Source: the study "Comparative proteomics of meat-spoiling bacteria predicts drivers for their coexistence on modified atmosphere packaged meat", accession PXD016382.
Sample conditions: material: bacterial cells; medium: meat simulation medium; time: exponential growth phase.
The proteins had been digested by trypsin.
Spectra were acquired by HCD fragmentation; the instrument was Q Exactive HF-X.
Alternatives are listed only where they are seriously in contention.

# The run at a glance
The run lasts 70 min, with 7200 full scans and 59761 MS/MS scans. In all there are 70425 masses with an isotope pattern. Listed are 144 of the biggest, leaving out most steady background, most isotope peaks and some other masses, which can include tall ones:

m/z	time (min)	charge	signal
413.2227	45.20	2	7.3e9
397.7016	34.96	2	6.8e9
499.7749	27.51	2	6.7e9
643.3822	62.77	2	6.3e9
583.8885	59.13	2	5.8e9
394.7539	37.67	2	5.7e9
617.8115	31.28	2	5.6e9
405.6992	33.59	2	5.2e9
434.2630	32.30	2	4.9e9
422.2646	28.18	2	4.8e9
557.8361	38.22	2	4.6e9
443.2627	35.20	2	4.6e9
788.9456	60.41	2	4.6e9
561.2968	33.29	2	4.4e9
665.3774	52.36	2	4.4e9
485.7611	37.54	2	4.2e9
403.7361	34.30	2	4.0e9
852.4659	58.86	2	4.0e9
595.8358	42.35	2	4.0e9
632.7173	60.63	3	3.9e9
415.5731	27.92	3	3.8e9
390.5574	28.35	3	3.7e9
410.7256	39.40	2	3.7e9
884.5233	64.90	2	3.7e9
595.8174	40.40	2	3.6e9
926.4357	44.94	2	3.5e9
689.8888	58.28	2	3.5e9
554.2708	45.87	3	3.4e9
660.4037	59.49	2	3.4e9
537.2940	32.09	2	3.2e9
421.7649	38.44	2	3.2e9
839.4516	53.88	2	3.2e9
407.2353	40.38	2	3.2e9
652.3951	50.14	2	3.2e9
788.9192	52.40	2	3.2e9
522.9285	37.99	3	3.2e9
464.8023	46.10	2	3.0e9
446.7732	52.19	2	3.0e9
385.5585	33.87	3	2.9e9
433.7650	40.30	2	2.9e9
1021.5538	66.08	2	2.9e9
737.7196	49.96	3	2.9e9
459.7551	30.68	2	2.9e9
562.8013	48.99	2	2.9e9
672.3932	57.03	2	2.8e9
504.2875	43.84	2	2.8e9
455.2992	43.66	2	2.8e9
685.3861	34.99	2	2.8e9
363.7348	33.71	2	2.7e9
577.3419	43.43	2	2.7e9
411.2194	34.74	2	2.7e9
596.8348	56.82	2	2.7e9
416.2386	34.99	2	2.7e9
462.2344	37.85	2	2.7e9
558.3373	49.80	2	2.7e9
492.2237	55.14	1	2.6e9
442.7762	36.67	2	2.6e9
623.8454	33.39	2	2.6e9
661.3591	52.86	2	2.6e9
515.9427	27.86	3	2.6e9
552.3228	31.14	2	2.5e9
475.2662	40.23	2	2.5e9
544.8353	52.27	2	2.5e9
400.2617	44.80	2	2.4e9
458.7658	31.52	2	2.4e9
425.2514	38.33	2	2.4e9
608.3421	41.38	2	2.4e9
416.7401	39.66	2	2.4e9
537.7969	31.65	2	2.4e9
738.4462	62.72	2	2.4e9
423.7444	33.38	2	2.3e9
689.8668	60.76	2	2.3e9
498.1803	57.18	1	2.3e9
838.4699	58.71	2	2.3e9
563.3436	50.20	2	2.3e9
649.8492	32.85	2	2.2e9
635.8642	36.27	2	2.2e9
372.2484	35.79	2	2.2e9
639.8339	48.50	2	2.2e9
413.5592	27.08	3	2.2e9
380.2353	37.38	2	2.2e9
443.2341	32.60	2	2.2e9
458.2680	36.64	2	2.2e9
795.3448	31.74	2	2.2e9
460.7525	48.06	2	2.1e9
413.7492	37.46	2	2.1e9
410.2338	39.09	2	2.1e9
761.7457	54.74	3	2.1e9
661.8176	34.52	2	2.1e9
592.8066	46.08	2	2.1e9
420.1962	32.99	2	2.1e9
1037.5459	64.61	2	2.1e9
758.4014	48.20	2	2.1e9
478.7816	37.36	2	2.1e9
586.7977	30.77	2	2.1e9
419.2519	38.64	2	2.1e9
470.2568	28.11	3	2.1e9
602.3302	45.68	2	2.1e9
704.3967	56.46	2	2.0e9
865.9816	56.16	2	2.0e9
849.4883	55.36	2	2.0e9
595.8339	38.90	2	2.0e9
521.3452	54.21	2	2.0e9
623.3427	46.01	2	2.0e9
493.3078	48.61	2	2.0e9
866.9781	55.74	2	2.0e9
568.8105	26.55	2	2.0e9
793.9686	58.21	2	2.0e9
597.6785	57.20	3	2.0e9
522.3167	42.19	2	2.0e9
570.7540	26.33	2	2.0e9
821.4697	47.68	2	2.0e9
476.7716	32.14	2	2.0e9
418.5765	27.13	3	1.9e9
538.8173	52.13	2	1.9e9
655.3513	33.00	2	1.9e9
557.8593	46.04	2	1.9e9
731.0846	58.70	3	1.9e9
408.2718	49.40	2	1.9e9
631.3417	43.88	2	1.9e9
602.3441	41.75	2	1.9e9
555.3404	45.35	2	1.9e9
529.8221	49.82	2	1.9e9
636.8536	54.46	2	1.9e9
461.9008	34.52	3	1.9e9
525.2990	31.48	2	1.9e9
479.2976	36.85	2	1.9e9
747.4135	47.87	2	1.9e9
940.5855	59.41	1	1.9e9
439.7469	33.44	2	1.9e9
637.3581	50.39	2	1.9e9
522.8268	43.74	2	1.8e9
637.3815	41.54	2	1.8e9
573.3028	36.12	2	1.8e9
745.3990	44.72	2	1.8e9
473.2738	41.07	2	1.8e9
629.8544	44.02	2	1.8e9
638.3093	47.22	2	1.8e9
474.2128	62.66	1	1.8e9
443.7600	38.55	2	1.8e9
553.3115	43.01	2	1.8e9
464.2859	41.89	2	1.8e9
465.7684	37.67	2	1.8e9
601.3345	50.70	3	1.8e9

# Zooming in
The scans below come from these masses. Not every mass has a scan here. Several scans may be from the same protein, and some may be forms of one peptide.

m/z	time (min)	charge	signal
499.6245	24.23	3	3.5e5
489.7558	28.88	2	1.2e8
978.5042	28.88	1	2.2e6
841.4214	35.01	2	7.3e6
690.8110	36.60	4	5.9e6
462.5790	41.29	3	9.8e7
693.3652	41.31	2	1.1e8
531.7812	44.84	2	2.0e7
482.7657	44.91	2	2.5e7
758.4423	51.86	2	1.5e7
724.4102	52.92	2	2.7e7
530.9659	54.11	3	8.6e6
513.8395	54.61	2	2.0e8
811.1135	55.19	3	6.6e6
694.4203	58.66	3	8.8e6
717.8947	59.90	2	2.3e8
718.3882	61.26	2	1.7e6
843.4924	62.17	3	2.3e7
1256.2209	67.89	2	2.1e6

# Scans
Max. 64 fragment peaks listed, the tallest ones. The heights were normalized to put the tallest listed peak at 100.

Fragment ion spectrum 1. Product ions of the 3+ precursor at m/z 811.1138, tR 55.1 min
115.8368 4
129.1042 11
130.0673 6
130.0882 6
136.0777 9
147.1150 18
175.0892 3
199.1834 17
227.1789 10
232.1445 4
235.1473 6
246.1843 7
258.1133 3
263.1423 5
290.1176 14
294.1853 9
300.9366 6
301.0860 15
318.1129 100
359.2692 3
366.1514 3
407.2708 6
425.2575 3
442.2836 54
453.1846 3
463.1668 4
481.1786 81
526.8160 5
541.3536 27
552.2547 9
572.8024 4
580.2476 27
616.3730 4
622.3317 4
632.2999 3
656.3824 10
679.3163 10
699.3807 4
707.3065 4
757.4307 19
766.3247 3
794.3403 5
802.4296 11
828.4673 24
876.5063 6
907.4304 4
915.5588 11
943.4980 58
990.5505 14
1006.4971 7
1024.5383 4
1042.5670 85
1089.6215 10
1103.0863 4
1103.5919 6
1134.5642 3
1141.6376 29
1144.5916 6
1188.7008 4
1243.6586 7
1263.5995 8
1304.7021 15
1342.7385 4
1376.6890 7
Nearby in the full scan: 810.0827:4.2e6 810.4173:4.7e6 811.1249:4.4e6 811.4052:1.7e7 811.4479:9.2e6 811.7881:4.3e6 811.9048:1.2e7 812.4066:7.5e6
Fragment matches:
mz,ion
129.1042,y1-H2O
130.0882,y1-NH3
147.1150,y1
199.1834,a2
227.1789,b2
294.1853,y2
407.2708,y3
572.8024,b10(2+)
622.3317,b11(2+)
876.5063,y7
990.5505,y8
1089.6215,y9
1103.0863,y19(2+)
1103.5919,y19(2+) isotope
1144.5916,b10
1188.7008,y10
1243.6586,b11
1342.7385,b12
Match: ILDDTTEKVEVVVNNNQILFK, good, 90%
Source protein: Beta sliding clamp (dnaN, A0A2X0S664)

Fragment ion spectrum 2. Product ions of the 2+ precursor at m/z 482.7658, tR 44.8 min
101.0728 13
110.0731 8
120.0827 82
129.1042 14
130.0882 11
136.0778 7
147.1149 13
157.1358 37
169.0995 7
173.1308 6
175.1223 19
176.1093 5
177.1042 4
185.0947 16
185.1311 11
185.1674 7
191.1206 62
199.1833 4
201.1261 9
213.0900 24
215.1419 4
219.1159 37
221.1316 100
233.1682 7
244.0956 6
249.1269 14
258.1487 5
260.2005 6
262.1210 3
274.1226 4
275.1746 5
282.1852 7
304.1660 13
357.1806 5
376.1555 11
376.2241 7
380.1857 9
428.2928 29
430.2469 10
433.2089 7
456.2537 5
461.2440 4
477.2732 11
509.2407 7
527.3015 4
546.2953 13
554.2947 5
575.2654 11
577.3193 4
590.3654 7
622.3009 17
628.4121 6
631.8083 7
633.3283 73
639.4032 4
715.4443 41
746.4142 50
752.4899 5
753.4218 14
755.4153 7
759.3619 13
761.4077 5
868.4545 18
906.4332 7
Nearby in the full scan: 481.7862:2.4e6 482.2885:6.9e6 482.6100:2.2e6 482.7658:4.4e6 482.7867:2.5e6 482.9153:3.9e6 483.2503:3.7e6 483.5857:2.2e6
Fragment matches:
mz,ion
120.0827,Imm-F
175.1223,y1
191.1206,a2
219.1159,b2
304.1660,y2
433.2089,y3
546.2953,y4
633.3283,y5
746.4142,y6
Match: AFISLEER, firm, 99%
Source protein: Dihydroorotate dehydrogenase B (NAD(+)), electron transfer subunit (pyrK, A0A1D2LXU4)

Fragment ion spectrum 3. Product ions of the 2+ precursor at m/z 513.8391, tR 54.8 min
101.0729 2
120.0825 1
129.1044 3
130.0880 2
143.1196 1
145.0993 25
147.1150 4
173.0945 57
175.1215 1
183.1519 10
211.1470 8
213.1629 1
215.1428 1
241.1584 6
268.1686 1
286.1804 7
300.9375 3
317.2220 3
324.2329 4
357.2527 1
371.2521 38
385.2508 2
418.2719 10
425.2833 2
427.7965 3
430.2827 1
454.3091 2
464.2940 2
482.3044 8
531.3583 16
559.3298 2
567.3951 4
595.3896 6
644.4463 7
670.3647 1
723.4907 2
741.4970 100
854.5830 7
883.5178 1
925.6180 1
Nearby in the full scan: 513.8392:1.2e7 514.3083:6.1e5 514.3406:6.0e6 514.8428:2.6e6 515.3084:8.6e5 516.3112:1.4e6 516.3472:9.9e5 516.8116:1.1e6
Fragment matches:
mz,ion
129.1044,y1-H2O
130.0880,y1-NH3
145.0993,a2
147.1150,y1
173.0945,b2
183.1519,internal IP-CO
211.1470,internal IP
215.1428,internal LT
268.1686,b3-H2O
286.1804,b3
317.2220,y3
324.2329,internal IPI
371.2521,y7(2+)
385.2508,internal ILTG
418.2719,y4
425.2833,internal PILT
427.7965,y8(2+)
454.3091,y9-H2O(2+)
482.3044,internal PILTG
531.3583,y5
595.3896,internal PILTGI
644.4463,y6
723.4907,y7-H2O
741.4970,y7
854.5830,y8
925.6180,y9
Match: TAIPILTGIK, firm, 99%
Source protein: Beta sliding clamp (dnaN, A0A2X0S664)

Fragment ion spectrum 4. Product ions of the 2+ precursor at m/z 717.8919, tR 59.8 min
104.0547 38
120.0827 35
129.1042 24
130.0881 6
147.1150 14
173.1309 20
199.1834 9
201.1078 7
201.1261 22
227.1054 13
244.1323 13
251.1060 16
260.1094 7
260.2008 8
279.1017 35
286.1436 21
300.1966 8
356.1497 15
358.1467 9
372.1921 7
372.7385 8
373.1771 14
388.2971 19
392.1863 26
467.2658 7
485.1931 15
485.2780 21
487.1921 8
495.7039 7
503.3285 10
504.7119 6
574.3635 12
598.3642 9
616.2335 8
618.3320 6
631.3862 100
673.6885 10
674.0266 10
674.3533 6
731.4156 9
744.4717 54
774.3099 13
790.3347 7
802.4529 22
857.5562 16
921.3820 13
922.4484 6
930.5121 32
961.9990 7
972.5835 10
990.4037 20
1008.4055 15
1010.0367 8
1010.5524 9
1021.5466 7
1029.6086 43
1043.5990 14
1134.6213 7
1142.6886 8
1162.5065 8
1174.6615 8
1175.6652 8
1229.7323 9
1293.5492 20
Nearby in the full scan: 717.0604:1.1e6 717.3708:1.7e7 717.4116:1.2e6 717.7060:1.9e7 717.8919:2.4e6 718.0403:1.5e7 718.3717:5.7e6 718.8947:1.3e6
Fragment matches:
mz,ion
251.1060,a2
279.1017,b2
392.1863,b3
618.3320,y5
731.4156,y6
802.4529,y7
930.5121,y8
1043.5990,y9
Match: DYLIQALNEVTR, firm, 99%
Source protein: Beta sliding clamp (dnaN, A0A2X0S664)

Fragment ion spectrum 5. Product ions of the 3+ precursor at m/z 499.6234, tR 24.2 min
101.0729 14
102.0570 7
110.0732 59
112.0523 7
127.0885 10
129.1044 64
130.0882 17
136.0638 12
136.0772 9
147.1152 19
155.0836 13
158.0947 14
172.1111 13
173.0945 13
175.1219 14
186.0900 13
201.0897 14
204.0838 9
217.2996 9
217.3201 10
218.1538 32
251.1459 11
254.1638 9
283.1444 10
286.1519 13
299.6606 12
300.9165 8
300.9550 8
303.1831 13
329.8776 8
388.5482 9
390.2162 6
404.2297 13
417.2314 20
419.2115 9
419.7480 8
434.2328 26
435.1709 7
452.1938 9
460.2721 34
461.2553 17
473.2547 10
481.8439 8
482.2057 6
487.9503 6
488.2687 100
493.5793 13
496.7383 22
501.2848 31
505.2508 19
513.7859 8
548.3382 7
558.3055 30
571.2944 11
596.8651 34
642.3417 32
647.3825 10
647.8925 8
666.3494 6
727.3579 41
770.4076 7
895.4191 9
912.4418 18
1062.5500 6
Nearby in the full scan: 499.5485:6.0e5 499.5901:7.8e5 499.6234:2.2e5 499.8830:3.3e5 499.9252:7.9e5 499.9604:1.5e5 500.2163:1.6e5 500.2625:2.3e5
Fragment matches:
mz,ion
101.0729,Imm-Q
110.0732,Imm-H
136.0772,Imm-Y
158.0947,y1-NH3
175.1219,y1
251.1459,y4(2+)
286.1519,y2-NH3
303.1831,y2
404.2297,y3
419.7480,y7-NH3(2+)
501.2848,y4
558.3055,y9-NH3(2+)
642.3417,b5
770.4076,b6
Match: VHKYNQLLPTQR, fair, 80% / another sequence or form, speculative, 20%
Source protein: Acetyltransferase (maa, A0A2X0QLY9), if the peptide is right

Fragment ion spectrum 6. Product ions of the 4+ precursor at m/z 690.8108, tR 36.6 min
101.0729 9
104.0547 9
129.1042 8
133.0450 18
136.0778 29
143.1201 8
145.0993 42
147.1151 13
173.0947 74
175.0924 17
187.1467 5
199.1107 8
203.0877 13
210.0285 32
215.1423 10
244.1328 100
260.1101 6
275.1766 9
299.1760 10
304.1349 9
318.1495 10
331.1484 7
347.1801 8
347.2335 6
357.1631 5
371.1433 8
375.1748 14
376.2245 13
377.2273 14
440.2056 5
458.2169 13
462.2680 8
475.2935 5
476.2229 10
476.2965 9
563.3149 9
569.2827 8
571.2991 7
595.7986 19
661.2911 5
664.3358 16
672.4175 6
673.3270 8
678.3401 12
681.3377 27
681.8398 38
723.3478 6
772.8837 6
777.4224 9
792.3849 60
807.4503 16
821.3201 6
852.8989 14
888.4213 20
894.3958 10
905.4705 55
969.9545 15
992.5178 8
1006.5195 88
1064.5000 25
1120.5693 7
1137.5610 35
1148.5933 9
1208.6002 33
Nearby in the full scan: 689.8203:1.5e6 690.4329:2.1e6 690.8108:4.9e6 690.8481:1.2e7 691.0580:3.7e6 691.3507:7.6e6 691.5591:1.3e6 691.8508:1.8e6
Fragment matches:
mz,ion
104.0547,Imm-M
129.1042,y1-H2O
133.0450,Imm-C(cam)
136.0778,Imm-Y
145.0993,y4(3+)
147.1151,y1
175.0924,a2
203.0877,b2
661.2911,b7
723.3478,y13(2+)
772.8837,y14(2+)
821.3201,b8
852.8989,y15(2+)
888.4213,y16(2+)
969.9545,y17(2+)
1148.5933,y11
Match: MAC(cam)GIGAC(cam)YAC(cam)VC(cam)HPTTGEETASKK at M+1, good, 90%
Source protein: Dihydroorotate dehydrogenase B (NAD(+)), electron transfer subunit (pyrK, A0A1D2LXU4)

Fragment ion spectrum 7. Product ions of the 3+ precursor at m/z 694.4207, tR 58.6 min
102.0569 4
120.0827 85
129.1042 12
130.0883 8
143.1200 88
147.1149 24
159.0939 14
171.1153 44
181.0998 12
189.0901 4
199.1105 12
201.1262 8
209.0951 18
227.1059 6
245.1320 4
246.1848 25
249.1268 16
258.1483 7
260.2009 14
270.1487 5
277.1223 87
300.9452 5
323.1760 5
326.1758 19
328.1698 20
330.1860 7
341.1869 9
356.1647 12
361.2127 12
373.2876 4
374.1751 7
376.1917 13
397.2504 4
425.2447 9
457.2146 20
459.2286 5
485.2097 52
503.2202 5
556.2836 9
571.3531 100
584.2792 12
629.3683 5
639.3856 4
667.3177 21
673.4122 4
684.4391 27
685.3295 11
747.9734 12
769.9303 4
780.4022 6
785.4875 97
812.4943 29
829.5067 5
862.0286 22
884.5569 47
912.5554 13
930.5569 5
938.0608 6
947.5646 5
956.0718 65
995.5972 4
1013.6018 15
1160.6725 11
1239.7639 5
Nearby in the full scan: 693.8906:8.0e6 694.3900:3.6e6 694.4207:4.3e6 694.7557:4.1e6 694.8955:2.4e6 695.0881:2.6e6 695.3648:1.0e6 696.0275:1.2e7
Fragment matches:
mz,ion
102.0569,Imm-E
129.1042,y1-H2O
130.0883,y1-NH3
143.1200,a2
147.1149,y1
159.0939,Imm-W
171.1153,b2
258.1483,b3
260.2009,y2
341.1869,b4-H2O
373.2876,y3
673.4122,y5
747.9734,y13(2+)
812.4943,y14(2+)
829.5067,y7
862.0286,y15(2+)
912.5554,y16(2+)
930.5569,y8
947.5646,y17-NH3(2+)
956.0718,y17(2+)
1239.7639,y11
Match: AVSTVEVRPVLTGVNWILK, firm, 99%
Source protein: Beta sliding clamp (dnaN, A0A2X0S664)

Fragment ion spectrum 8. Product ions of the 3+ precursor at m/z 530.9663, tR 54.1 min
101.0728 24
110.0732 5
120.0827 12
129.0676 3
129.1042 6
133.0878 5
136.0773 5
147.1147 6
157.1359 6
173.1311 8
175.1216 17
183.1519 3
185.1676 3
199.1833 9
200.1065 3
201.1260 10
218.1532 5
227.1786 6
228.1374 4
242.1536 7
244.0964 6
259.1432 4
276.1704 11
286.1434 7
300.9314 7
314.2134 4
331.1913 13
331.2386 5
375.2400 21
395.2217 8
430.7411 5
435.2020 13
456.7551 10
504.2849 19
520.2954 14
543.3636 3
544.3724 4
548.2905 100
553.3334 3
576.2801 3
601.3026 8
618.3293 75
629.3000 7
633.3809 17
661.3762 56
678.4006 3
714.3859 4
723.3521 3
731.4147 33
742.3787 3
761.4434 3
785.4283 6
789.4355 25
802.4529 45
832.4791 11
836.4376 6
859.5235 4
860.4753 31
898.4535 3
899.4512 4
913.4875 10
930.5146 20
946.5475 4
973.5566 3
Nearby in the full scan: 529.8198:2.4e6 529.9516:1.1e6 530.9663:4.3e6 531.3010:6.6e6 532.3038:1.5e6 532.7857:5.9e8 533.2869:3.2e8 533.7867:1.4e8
Against scan 4, the neutral mass is about 156.11 Da heavier. Recurring here: scan 4's y5, y6, y7 and y8. Shifted by that mass: scan 4's b2 to 435.2020 (b3 here), b3 to 548.2905 (b4 here).
Fragment matches:
mz,ion
101.0728,Imm-Q
136.0773,Imm-Y
173.1311,internal VT-CO
175.1216,y1
199.1833,internal LI-CO
200.1065,internal QA
201.1260,internal VT
227.1786,internal LI
228.1374,internal LN
242.1536,internal IQ
244.0964,internal NE
259.1432,y2-NH3
276.1704,y2
331.1913,b5(2+)
375.2400,y3
395.2217,b6(2+)
430.7411,b7(2+)
435.2020,b3
456.7551,y8-H2O(2+)
504.2849,y4
520.2954,a4
548.2905,b4
601.3026,y5-NH3
618.3293,y5
633.3809,a5
661.3762,b5
714.3859,y6-NH3
731.4147,y6
761.4434,a6
785.4283,y7-NH3
789.4355,b6
802.4529,y7
832.4791,a7
860.4753,b7
913.4875,y8-NH3
930.5146,y8
973.5566,b8
Match: RDYLIQALNEVTR, firm, 99%
Source protein: Beta sliding clamp (dnaN, A0A2X0S664)

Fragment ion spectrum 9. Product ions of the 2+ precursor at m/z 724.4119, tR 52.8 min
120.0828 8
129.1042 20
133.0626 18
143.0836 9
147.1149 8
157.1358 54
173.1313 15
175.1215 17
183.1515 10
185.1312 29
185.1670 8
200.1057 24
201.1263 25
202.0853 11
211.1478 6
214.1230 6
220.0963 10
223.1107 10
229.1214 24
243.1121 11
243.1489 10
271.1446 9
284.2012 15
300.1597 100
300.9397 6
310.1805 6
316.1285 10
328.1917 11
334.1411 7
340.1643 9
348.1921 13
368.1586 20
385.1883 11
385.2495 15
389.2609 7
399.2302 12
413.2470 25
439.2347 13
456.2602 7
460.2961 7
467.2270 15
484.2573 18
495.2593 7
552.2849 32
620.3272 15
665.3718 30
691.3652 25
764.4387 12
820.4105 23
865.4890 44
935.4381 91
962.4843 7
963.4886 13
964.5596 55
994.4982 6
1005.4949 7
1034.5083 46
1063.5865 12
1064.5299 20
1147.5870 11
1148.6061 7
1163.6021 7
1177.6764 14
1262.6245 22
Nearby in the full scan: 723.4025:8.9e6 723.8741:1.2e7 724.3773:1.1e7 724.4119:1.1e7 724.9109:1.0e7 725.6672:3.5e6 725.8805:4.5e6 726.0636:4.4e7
Fragment matches:
mz,ion
120.0828,Imm-F
129.1042,y1-H2O
143.0836,b2
147.1149,y1
200.1057,b3
243.1121,internal GAN
243.1489,a4
271.1446,b4
348.1921,y3
368.1586,b5-NH3
385.1883,b5
456.2602,a6
467.2270,b6-NH3
484.2573,b6
495.2593,y4
552.2849,y5
665.3718,y6
764.4387,y7
865.4890,y8
964.5596,y9
1177.6764,y11
Match: AAGANVVTVLGFNSK, firm, 99%
Source protein: Dihydroorotate dehydrogenase B (NAD(+)), electron transfer subunit (pyrK, A0A1D2LXU4)
Likely co-fragmented peptide: AIDLVDEAC(cam)ATIR/2 at m/z 723.87, with y1 175.1215, b2 185.1312, b3 300.1597, b4 413.2470, y4 460.2961, y5 620.3272, y6 691.3652, y7 820.4105, y8 935.4381, y9 1034.5083, y10 1147.5870, y11 1262.6245

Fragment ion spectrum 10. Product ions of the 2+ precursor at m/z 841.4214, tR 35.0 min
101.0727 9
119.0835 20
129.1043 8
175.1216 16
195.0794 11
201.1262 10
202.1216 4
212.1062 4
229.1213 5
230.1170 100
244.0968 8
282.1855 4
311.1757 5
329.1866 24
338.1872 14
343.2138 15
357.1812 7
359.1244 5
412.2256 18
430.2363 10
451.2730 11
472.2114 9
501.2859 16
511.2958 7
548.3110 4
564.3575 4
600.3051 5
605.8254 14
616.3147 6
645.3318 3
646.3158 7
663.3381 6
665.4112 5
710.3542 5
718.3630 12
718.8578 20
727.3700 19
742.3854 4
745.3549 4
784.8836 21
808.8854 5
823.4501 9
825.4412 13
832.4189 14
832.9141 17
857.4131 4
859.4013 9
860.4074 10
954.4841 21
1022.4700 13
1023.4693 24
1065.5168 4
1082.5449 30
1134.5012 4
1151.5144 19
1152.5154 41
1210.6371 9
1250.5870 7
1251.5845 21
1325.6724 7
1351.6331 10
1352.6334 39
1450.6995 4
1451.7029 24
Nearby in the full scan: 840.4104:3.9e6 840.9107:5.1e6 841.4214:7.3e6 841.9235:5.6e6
Fragment matches:
mz,ion
101.0727,Imm-Q
175.1216,y1
201.1262,a2
229.1213,b2
329.1866,a3
338.1872,y2
357.1812,b3
359.1244,internal DQD
451.2730,y3
472.2114,b4
564.3575,y4
600.3051,b5
605.8254,y9(2+)
663.3381,y10(2+)
665.4112,y5
710.3542,b6-H2O
718.3630,y11-H2O(2+)
718.8578,y11-NH3(2+)
727.3700,y11(2+)
784.8836,y12(2+)
825.4412,y6
832.4189,precursor-H2O(2+)
832.9141,precursor-NH3(2+)
857.4131,b7
954.4841,y7
1065.5168,y8-NH3
1082.5449,y8
1210.6371,y9
1325.6724,y10
Match: IDQDKQEC(cam)TIIYR, good, 90%
Source protein: Dihydroorotate dehydrogenase B (NAD(+)), electron transfer subunit (pyrK, A0A1D2LXU4)
Likely co-fragmented peptide: TQVTVEYNEDGTPAR/2 at m/z 840.41, with b2 230.1170, y3 343.2138, b4 430.2363, y5 501.2859, y6 616.3147, y7 745.3549, y8 859.4013, y9 1022.4700, y10 1151.5144, y11 1250.5870, y12 1351.6331, y13 1450.6995

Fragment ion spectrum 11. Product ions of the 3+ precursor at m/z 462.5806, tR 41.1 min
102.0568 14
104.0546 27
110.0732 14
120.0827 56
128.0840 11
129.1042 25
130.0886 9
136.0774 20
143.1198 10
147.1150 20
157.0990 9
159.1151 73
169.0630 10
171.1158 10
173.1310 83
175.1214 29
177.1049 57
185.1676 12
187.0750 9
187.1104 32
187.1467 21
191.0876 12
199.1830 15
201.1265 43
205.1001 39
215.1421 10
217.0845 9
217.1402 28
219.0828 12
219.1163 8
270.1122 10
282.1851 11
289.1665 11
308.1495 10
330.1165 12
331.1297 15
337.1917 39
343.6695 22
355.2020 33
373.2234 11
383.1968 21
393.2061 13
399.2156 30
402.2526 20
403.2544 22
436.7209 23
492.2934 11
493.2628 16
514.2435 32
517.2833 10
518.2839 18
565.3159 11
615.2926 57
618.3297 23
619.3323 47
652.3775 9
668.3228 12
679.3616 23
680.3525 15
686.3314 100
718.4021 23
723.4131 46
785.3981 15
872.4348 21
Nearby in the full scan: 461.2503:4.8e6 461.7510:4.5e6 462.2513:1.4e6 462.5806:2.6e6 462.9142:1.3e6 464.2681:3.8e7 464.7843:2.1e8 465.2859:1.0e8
Fragment matches:
mz,ion
102.0568,a1
110.0732,Imm-H
169.0630,b2-H2O
175.1214,y1
187.0750,b2
270.1122,b3-H2O
308.1495,y5(2+)
343.6695,y6(2+)
383.1968,b4-H2O
393.2061,y7(2+)
399.2156,y3
436.7209,y8(2+)
493.2628,y9(2+)
514.2435,y4
615.2926,y5
668.3228,y6-H2O
686.3314,y6
785.3981,y7
872.4348,y8
Match: EGTLLSVATDSHR, firm, 99%
Source protein: Beta sliding clamp (dnaN, A0A2X0S664)
Likely co-fragmented peptide: GFVTDIGGR/2 at m/z 461.25, with b2 205.1001, y3 289.1665, y4 402.2526, y5 517.2833, y6 618.3297

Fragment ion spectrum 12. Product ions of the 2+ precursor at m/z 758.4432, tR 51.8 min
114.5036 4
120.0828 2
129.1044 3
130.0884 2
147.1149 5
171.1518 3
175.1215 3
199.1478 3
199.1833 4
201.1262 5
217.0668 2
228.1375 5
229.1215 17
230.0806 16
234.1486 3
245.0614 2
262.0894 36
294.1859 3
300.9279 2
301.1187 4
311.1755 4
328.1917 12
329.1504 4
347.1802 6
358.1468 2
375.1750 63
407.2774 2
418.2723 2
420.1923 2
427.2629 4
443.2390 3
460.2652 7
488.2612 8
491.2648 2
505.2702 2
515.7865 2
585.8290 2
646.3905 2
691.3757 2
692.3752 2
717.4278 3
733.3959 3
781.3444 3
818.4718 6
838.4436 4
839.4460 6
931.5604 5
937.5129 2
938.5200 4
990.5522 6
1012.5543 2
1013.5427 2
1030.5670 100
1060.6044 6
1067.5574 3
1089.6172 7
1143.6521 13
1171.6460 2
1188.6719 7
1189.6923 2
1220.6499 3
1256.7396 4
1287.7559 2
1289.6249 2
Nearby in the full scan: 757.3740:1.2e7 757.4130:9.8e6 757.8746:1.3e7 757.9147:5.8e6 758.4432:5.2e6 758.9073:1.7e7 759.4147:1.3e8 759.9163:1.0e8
Against scan 1, the neutral mass is about 915.45 Da lighter. The peaks in common include that scan's y1, y2, y8 and y9.
Fragment matches:
mz,ion
120.0828,Imm-F
129.1044,y1-H2O
130.0884,y1-NH3
147.1149,y1
201.1262,a2
229.1215,b2
294.1859,y2
328.1917,b3
427.2629,b4
990.5522,y8
1089.6172,y9
1287.7559,y11
Match: VEVVVNNNQILFK, firm, 99%
Source protein: Beta sliding clamp (dnaN, A0A2X0S664)
Likely co-fragmented peptide: DNVQELTAEVTAVK/2 at m/z 758.91, with b2 230.0806, b3 329.1504, y4 418.2723, y6 646.3905, y7 717.4278, y8 818.4718, y9 931.5604, y10 1060.6044, y11 1188.6719

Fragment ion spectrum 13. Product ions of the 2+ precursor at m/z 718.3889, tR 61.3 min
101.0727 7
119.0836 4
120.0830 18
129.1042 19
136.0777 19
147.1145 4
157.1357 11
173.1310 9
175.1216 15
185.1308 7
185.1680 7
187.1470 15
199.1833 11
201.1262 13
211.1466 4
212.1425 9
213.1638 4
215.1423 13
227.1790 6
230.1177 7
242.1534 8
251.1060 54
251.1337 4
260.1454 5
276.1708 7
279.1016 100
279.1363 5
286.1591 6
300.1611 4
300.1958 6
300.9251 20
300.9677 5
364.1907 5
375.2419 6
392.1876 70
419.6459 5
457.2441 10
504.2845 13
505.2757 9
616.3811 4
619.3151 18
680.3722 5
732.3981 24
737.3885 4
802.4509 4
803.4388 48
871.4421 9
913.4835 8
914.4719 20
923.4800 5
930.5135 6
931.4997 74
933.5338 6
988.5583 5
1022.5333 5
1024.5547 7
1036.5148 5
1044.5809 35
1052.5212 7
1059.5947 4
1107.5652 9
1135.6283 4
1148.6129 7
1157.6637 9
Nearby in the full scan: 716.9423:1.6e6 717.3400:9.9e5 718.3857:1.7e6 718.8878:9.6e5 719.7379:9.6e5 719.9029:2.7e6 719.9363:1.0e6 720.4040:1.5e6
Against scan 4, this peptide measures about 0.99 Da heavier. Shared peaks include scan 4's b2 and b3. Moved by the same mass: scan 4's y5 to 619.3151, y6 to 732.3981, y7 to 803.4388, y8 to 931.4997, y9 to 1044.5809.
Fragment matches:
mz,ion
101.0727,Imm-Q
136.0777,Imm-Y
157.1357,internal AL-CO
173.1310,internal VT-CO
175.1216,y1
185.1308,internal AL
199.1833,internal LI-CO
201.1262,internal VT
227.1790,internal LI
242.1534,internal IQ
251.1060,a2
276.1708,y2
279.1016,b2
300.1611,internal ALN(deam)
364.1907,a3
375.2419,y3
392.1876,b3
457.2441,y8-H2O(2+)
504.2845,y4
505.2757,b4
619.3151,y5
732.3981,y6
803.4388,y7
913.4835,y8-H2O
914.4719,b8-H2O
931.4997,y8
1044.5809,y9
1157.6637,y10
Match: DYLIQALN(deam)EVTR, firm, 98%
Source protein: Beta sliding clamp (dnaN, A0A2X0S664)

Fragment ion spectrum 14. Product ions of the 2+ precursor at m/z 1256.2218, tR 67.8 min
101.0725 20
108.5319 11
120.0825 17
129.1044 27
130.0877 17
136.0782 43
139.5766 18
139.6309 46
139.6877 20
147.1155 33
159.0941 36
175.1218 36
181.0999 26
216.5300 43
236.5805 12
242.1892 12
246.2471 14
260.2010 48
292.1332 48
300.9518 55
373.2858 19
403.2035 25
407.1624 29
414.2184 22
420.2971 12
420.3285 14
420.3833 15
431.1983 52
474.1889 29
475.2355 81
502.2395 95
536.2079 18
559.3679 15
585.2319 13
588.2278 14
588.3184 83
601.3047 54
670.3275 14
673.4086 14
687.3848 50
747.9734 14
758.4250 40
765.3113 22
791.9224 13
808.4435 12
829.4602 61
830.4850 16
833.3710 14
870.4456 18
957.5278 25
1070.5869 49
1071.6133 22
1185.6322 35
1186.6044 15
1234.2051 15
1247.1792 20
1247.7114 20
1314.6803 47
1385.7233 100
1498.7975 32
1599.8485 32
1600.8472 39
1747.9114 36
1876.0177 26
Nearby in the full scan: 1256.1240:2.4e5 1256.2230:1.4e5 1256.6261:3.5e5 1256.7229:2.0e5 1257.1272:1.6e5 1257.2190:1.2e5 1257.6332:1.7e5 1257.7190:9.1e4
Relative to scan 7, the neutral mass is about 430.19 Da heavier. Recurring here: scan 7's y1, y2, y3, y5 and y13(2+). Moved by the same mass: scan 7's b2 to 601.3047 (b6 here).
Fragment matches:
mz,ion
101.0725,Imm-Q
120.0825,Imm-F
129.1044,y1-H2O
130.0877,y1-NH3
147.1155,y1
159.0941,Imm-W
242.1892,y2-H2O
260.2010,y2
373.2858,y3
403.2035,a4
414.2184,internal NWI
431.1983,b4
502.2395,b5
559.3679,y4
601.3047,b6
670.3275,b7-H2O
673.4086,y5
747.9734,y13(2+)
870.4456,b9-H2O
1247.7114,precursor-NH3(2+)
Match: (pyro)-QTAFAVSTVEVRPVLTGVNWILK, good, 90%
Source protein: Beta sliding clamp (dnaN, A0A2X0S664)
Likely co-fragmented peptide: YQDETGAFTIAEDLQAAVINADR/2 at m/z 1256.12, with y1 175.1218, b2 292.1332, b3 407.1624, y4 475.2355, b4 536.2079, y5 588.3184, y6 687.3848, y7 758.4250, b7 765.3113, y8 829.4602, y9 957.5278, y11 1185.6322, y12 1314.6803, y13 1385.7233, y14 1498.7975, y15 1599.8485

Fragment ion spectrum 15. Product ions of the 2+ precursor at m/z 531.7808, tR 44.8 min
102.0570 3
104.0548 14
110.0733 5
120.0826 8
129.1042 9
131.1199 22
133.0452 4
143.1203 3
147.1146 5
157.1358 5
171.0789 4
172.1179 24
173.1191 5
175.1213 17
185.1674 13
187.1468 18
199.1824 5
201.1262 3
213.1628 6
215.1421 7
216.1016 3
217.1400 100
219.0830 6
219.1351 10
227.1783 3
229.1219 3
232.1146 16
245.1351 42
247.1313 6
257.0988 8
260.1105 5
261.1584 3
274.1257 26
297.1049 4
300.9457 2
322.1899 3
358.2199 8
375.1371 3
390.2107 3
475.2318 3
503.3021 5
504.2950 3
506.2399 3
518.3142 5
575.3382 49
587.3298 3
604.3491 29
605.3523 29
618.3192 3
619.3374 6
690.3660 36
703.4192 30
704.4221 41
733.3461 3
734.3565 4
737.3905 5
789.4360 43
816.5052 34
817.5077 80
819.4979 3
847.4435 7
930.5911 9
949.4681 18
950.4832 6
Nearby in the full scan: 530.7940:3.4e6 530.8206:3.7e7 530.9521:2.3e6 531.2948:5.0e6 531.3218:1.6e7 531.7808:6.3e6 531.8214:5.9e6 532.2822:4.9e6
Fragment matches:
mz,ion
120.0826,Imm-F
133.0452,Imm-C(cam)
175.1213,y1
274.1257,b2
322.1899,y2
375.1371,internal C(cam)VD
518.3142,y4
575.3382,y5
690.3660,y6
789.4360,y7
949.4681,y8
Match: IC(cam)VDGPVFR, firm, 99%
Source protein: Dihydroorotate dehydrogenase B (NAD(+)), electron transfer subunit (pyrK, A0A1D2LXU4)
Likely co-fragmented peptide: MIIVTNTIR/2 at m/z 530.82, with b2 245.1351, b3 358.2199, y4 503.3021, y5 604.3491, y6 703.4192, y7 816.5052

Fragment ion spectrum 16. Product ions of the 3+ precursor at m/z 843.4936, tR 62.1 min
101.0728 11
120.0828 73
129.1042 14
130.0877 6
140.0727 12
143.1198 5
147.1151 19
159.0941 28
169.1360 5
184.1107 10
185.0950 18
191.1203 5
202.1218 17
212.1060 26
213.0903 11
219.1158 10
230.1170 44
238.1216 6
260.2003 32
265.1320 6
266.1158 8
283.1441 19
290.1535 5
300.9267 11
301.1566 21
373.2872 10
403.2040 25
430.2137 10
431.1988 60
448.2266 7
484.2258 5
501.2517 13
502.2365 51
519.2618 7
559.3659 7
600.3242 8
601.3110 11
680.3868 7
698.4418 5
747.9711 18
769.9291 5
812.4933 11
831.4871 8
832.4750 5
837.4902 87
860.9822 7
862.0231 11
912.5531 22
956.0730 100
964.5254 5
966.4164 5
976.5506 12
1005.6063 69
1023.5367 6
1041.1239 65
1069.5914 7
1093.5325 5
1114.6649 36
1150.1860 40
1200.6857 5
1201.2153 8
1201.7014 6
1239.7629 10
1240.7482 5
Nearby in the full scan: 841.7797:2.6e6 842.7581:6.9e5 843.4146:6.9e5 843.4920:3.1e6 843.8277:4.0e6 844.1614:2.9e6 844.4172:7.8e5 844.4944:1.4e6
Against scan 14, the neutral mass is about 17.03 Da heavier. The peaks in common include that scan's y1, y2, y3, y4 and y13(2+). Moved by the same mass: that scan's b4 to 448.2266, b5 to 519.2618.
Fragment matches:
mz,ion
101.0728,a1
120.0828,Imm-F
129.1042,y1-H2O
130.0877,y1-NH3
147.1151,y1
159.0941,Imm-W
191.1203,internal AF-CO
202.1218,a2
212.1060,b2-H2O
213.0903,b2-NH3
219.1158,internal AF
230.1170,b2
260.2003,y2
283.1441,b3-H2O
290.1535,internal AFA
301.1566,b3
373.2872,y3
430.2137,b4-H2O
431.1988,b4-NH3
448.2266,b4
501.2517,b5-H2O
502.2365,b5-NH3
519.2618,b5
559.3659,y4
600.3242,b6-H2O
601.3110,b6-NH3
698.4418,y12(2+)
747.9711,y13(2+)
812.4933,y14(2+)
837.4902,precursor-H2O(3+)
862.0231,y15(2+)
912.5531,y16(2+)
956.0730,y17(2+)
976.5506,b19-H2O(2+)
1005.6063,y18(2+)
1041.1239,y19(2+)
1069.5914,b20-H2O(2+)
1114.6649,y20(2+)
1150.1860,y21(2+)
1200.6857,y22(2+)
1239.7629,y11
Match: QTAFAVSTVEVRPVLTGVNWILK, firm, 99%
Source protein: Beta sliding clamp (dnaN, A0A2X0S664)

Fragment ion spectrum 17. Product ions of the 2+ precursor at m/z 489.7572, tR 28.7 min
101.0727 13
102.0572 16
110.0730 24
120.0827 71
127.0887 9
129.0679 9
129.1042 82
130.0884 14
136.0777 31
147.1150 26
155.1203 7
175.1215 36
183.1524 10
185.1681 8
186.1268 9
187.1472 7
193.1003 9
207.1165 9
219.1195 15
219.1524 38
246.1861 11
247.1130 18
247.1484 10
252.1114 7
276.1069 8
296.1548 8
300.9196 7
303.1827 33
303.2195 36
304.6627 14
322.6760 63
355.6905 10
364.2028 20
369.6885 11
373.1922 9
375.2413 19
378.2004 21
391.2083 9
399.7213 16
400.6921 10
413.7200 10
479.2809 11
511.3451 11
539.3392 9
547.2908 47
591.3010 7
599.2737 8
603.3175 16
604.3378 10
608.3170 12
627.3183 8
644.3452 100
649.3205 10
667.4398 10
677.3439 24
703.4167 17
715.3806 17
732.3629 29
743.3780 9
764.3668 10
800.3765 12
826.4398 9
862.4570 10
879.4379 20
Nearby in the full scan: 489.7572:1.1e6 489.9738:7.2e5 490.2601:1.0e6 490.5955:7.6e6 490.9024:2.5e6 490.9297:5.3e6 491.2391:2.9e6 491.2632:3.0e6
Fragment matches:
mz,ion
101.0727,Imm-Q
102.0572,Imm-E
120.0827,Imm-F
129.1042,y1-H2O
130.0884,y1-NH3
147.1150,y1
219.1524,a2
246.1861,y2
247.1484,b2
603.3175,y5
732.3629,y6
879.4379,y7
Match: VFENQDVK, firm, 99%
Source protein: Beta sliding clamp (dnaN, A0A2X0S664)
Likely co-fragmented peptide: KVNHEFAPGDTVR/3 at m/z 490.60, with y1 175.1215, y3 375.2413, b4 479.2809, y5 547.2908, y6 644.3452, y7 715.3806, b7 826.4398, y8 862.4570

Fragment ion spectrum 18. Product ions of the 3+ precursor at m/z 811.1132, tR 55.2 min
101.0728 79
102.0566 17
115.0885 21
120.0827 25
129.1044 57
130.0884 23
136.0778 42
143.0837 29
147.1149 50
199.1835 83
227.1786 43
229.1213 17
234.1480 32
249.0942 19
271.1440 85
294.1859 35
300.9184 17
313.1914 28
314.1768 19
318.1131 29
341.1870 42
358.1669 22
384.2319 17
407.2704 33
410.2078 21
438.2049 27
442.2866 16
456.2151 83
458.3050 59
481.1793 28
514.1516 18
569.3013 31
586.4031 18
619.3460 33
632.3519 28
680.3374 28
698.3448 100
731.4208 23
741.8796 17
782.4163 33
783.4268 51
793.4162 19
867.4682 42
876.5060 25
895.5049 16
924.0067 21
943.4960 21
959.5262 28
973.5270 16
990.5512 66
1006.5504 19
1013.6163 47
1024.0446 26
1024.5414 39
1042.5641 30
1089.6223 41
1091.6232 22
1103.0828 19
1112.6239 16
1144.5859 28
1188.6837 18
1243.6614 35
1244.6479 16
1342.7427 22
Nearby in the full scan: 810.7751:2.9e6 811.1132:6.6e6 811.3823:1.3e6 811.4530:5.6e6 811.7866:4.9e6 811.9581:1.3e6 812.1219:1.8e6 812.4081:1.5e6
Same precursor as scan 1 and at about the same time. Shared peaks include scan 1's y1, y2, y3, y7, y8, y9, y10 and y19(2+).
Fragment matches:
mz,ion
101.0728,Imm-Q
102.0566,Imm-E
120.0827,Imm-F
129.1044,y1-H2O
130.0884,y1-NH3
147.1149,y1
199.1835,a2
227.1786,b2
294.1859,y2
313.1914,internal VVN
407.2704,y3
876.5060,y7
973.5270,y8-NH3
990.5512,y8
1089.6223,y9
1103.0828,y19(2+)
1144.5859,b10
1188.6837,y10
1243.6614,b11
1342.7427,b12
Match: ILDDTTEKVEVVVNNNQILFK, good, 90%
Source protein: Beta sliding clamp (dnaN, A0A2X0S664)

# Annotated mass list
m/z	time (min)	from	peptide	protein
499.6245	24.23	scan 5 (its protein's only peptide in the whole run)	VHKYNQLLPTQR (uncertain)	maa, if the peptide is right (rests on one peptide)
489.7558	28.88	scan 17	VFENQDVK	dnaN
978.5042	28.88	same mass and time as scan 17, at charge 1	VFENQDVK	dnaN
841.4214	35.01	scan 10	IDQDKQEC(cam)TIIYR	pyrK
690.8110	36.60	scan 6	MAC(cam)GIGAC(cam)YAC(cam)VC(cam)HPTTGEETASKK at M+1	pyrK
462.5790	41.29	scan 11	EGTLLSVATDSHR	dnaN
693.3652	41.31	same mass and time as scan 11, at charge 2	EGTLLSVATDSHR	dnaN
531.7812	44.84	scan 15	IC(cam)VDGPVFR	pyrK
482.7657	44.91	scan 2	AFISLEER	pyrK
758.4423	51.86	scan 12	VEVVVNNNQILFK	dnaN
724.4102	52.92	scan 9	AAGANVVTVLGFNSK	pyrK
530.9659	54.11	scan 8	RDYLIQALNEVTR	dnaN
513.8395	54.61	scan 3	TAIPILTGIK	dnaN
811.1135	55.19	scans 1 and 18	ILDDTTEKVEVVVNNNQILFK	dnaN
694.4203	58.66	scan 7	AVSTVEVRPVLTGVNWILK	dnaN
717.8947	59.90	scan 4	DYLIQALNEVTR	dnaN
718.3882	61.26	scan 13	DYLIQALN(deam)EVTR	dnaN
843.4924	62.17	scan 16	QTAFAVSTVEVRPVLTGVNWILK	dnaN
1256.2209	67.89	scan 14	(pyro)-QTAFAVSTVEVRPVLTGVNWILK	dnaN

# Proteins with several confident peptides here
- Scans 1, 3, 4, 7, 8, 11, 12, 13, 14, 16, 17 and 18: 9 peptides of Beta sliding clamp (dnaN, A0A2X0S664). These scans cover residues 7-19, 25-34, 148-183, 214-234 and 341-348 of its 381 residues.
- Scans 2, 6, 9, 10 and 15: 5 peptides of Dihydroorotate dehydrogenase B (NAD(+)), electron transfer subunit (pyrK, A0A1D2LXU4). These scans cover residues 57-69, 129-143 and 207-248 of its 254 residues.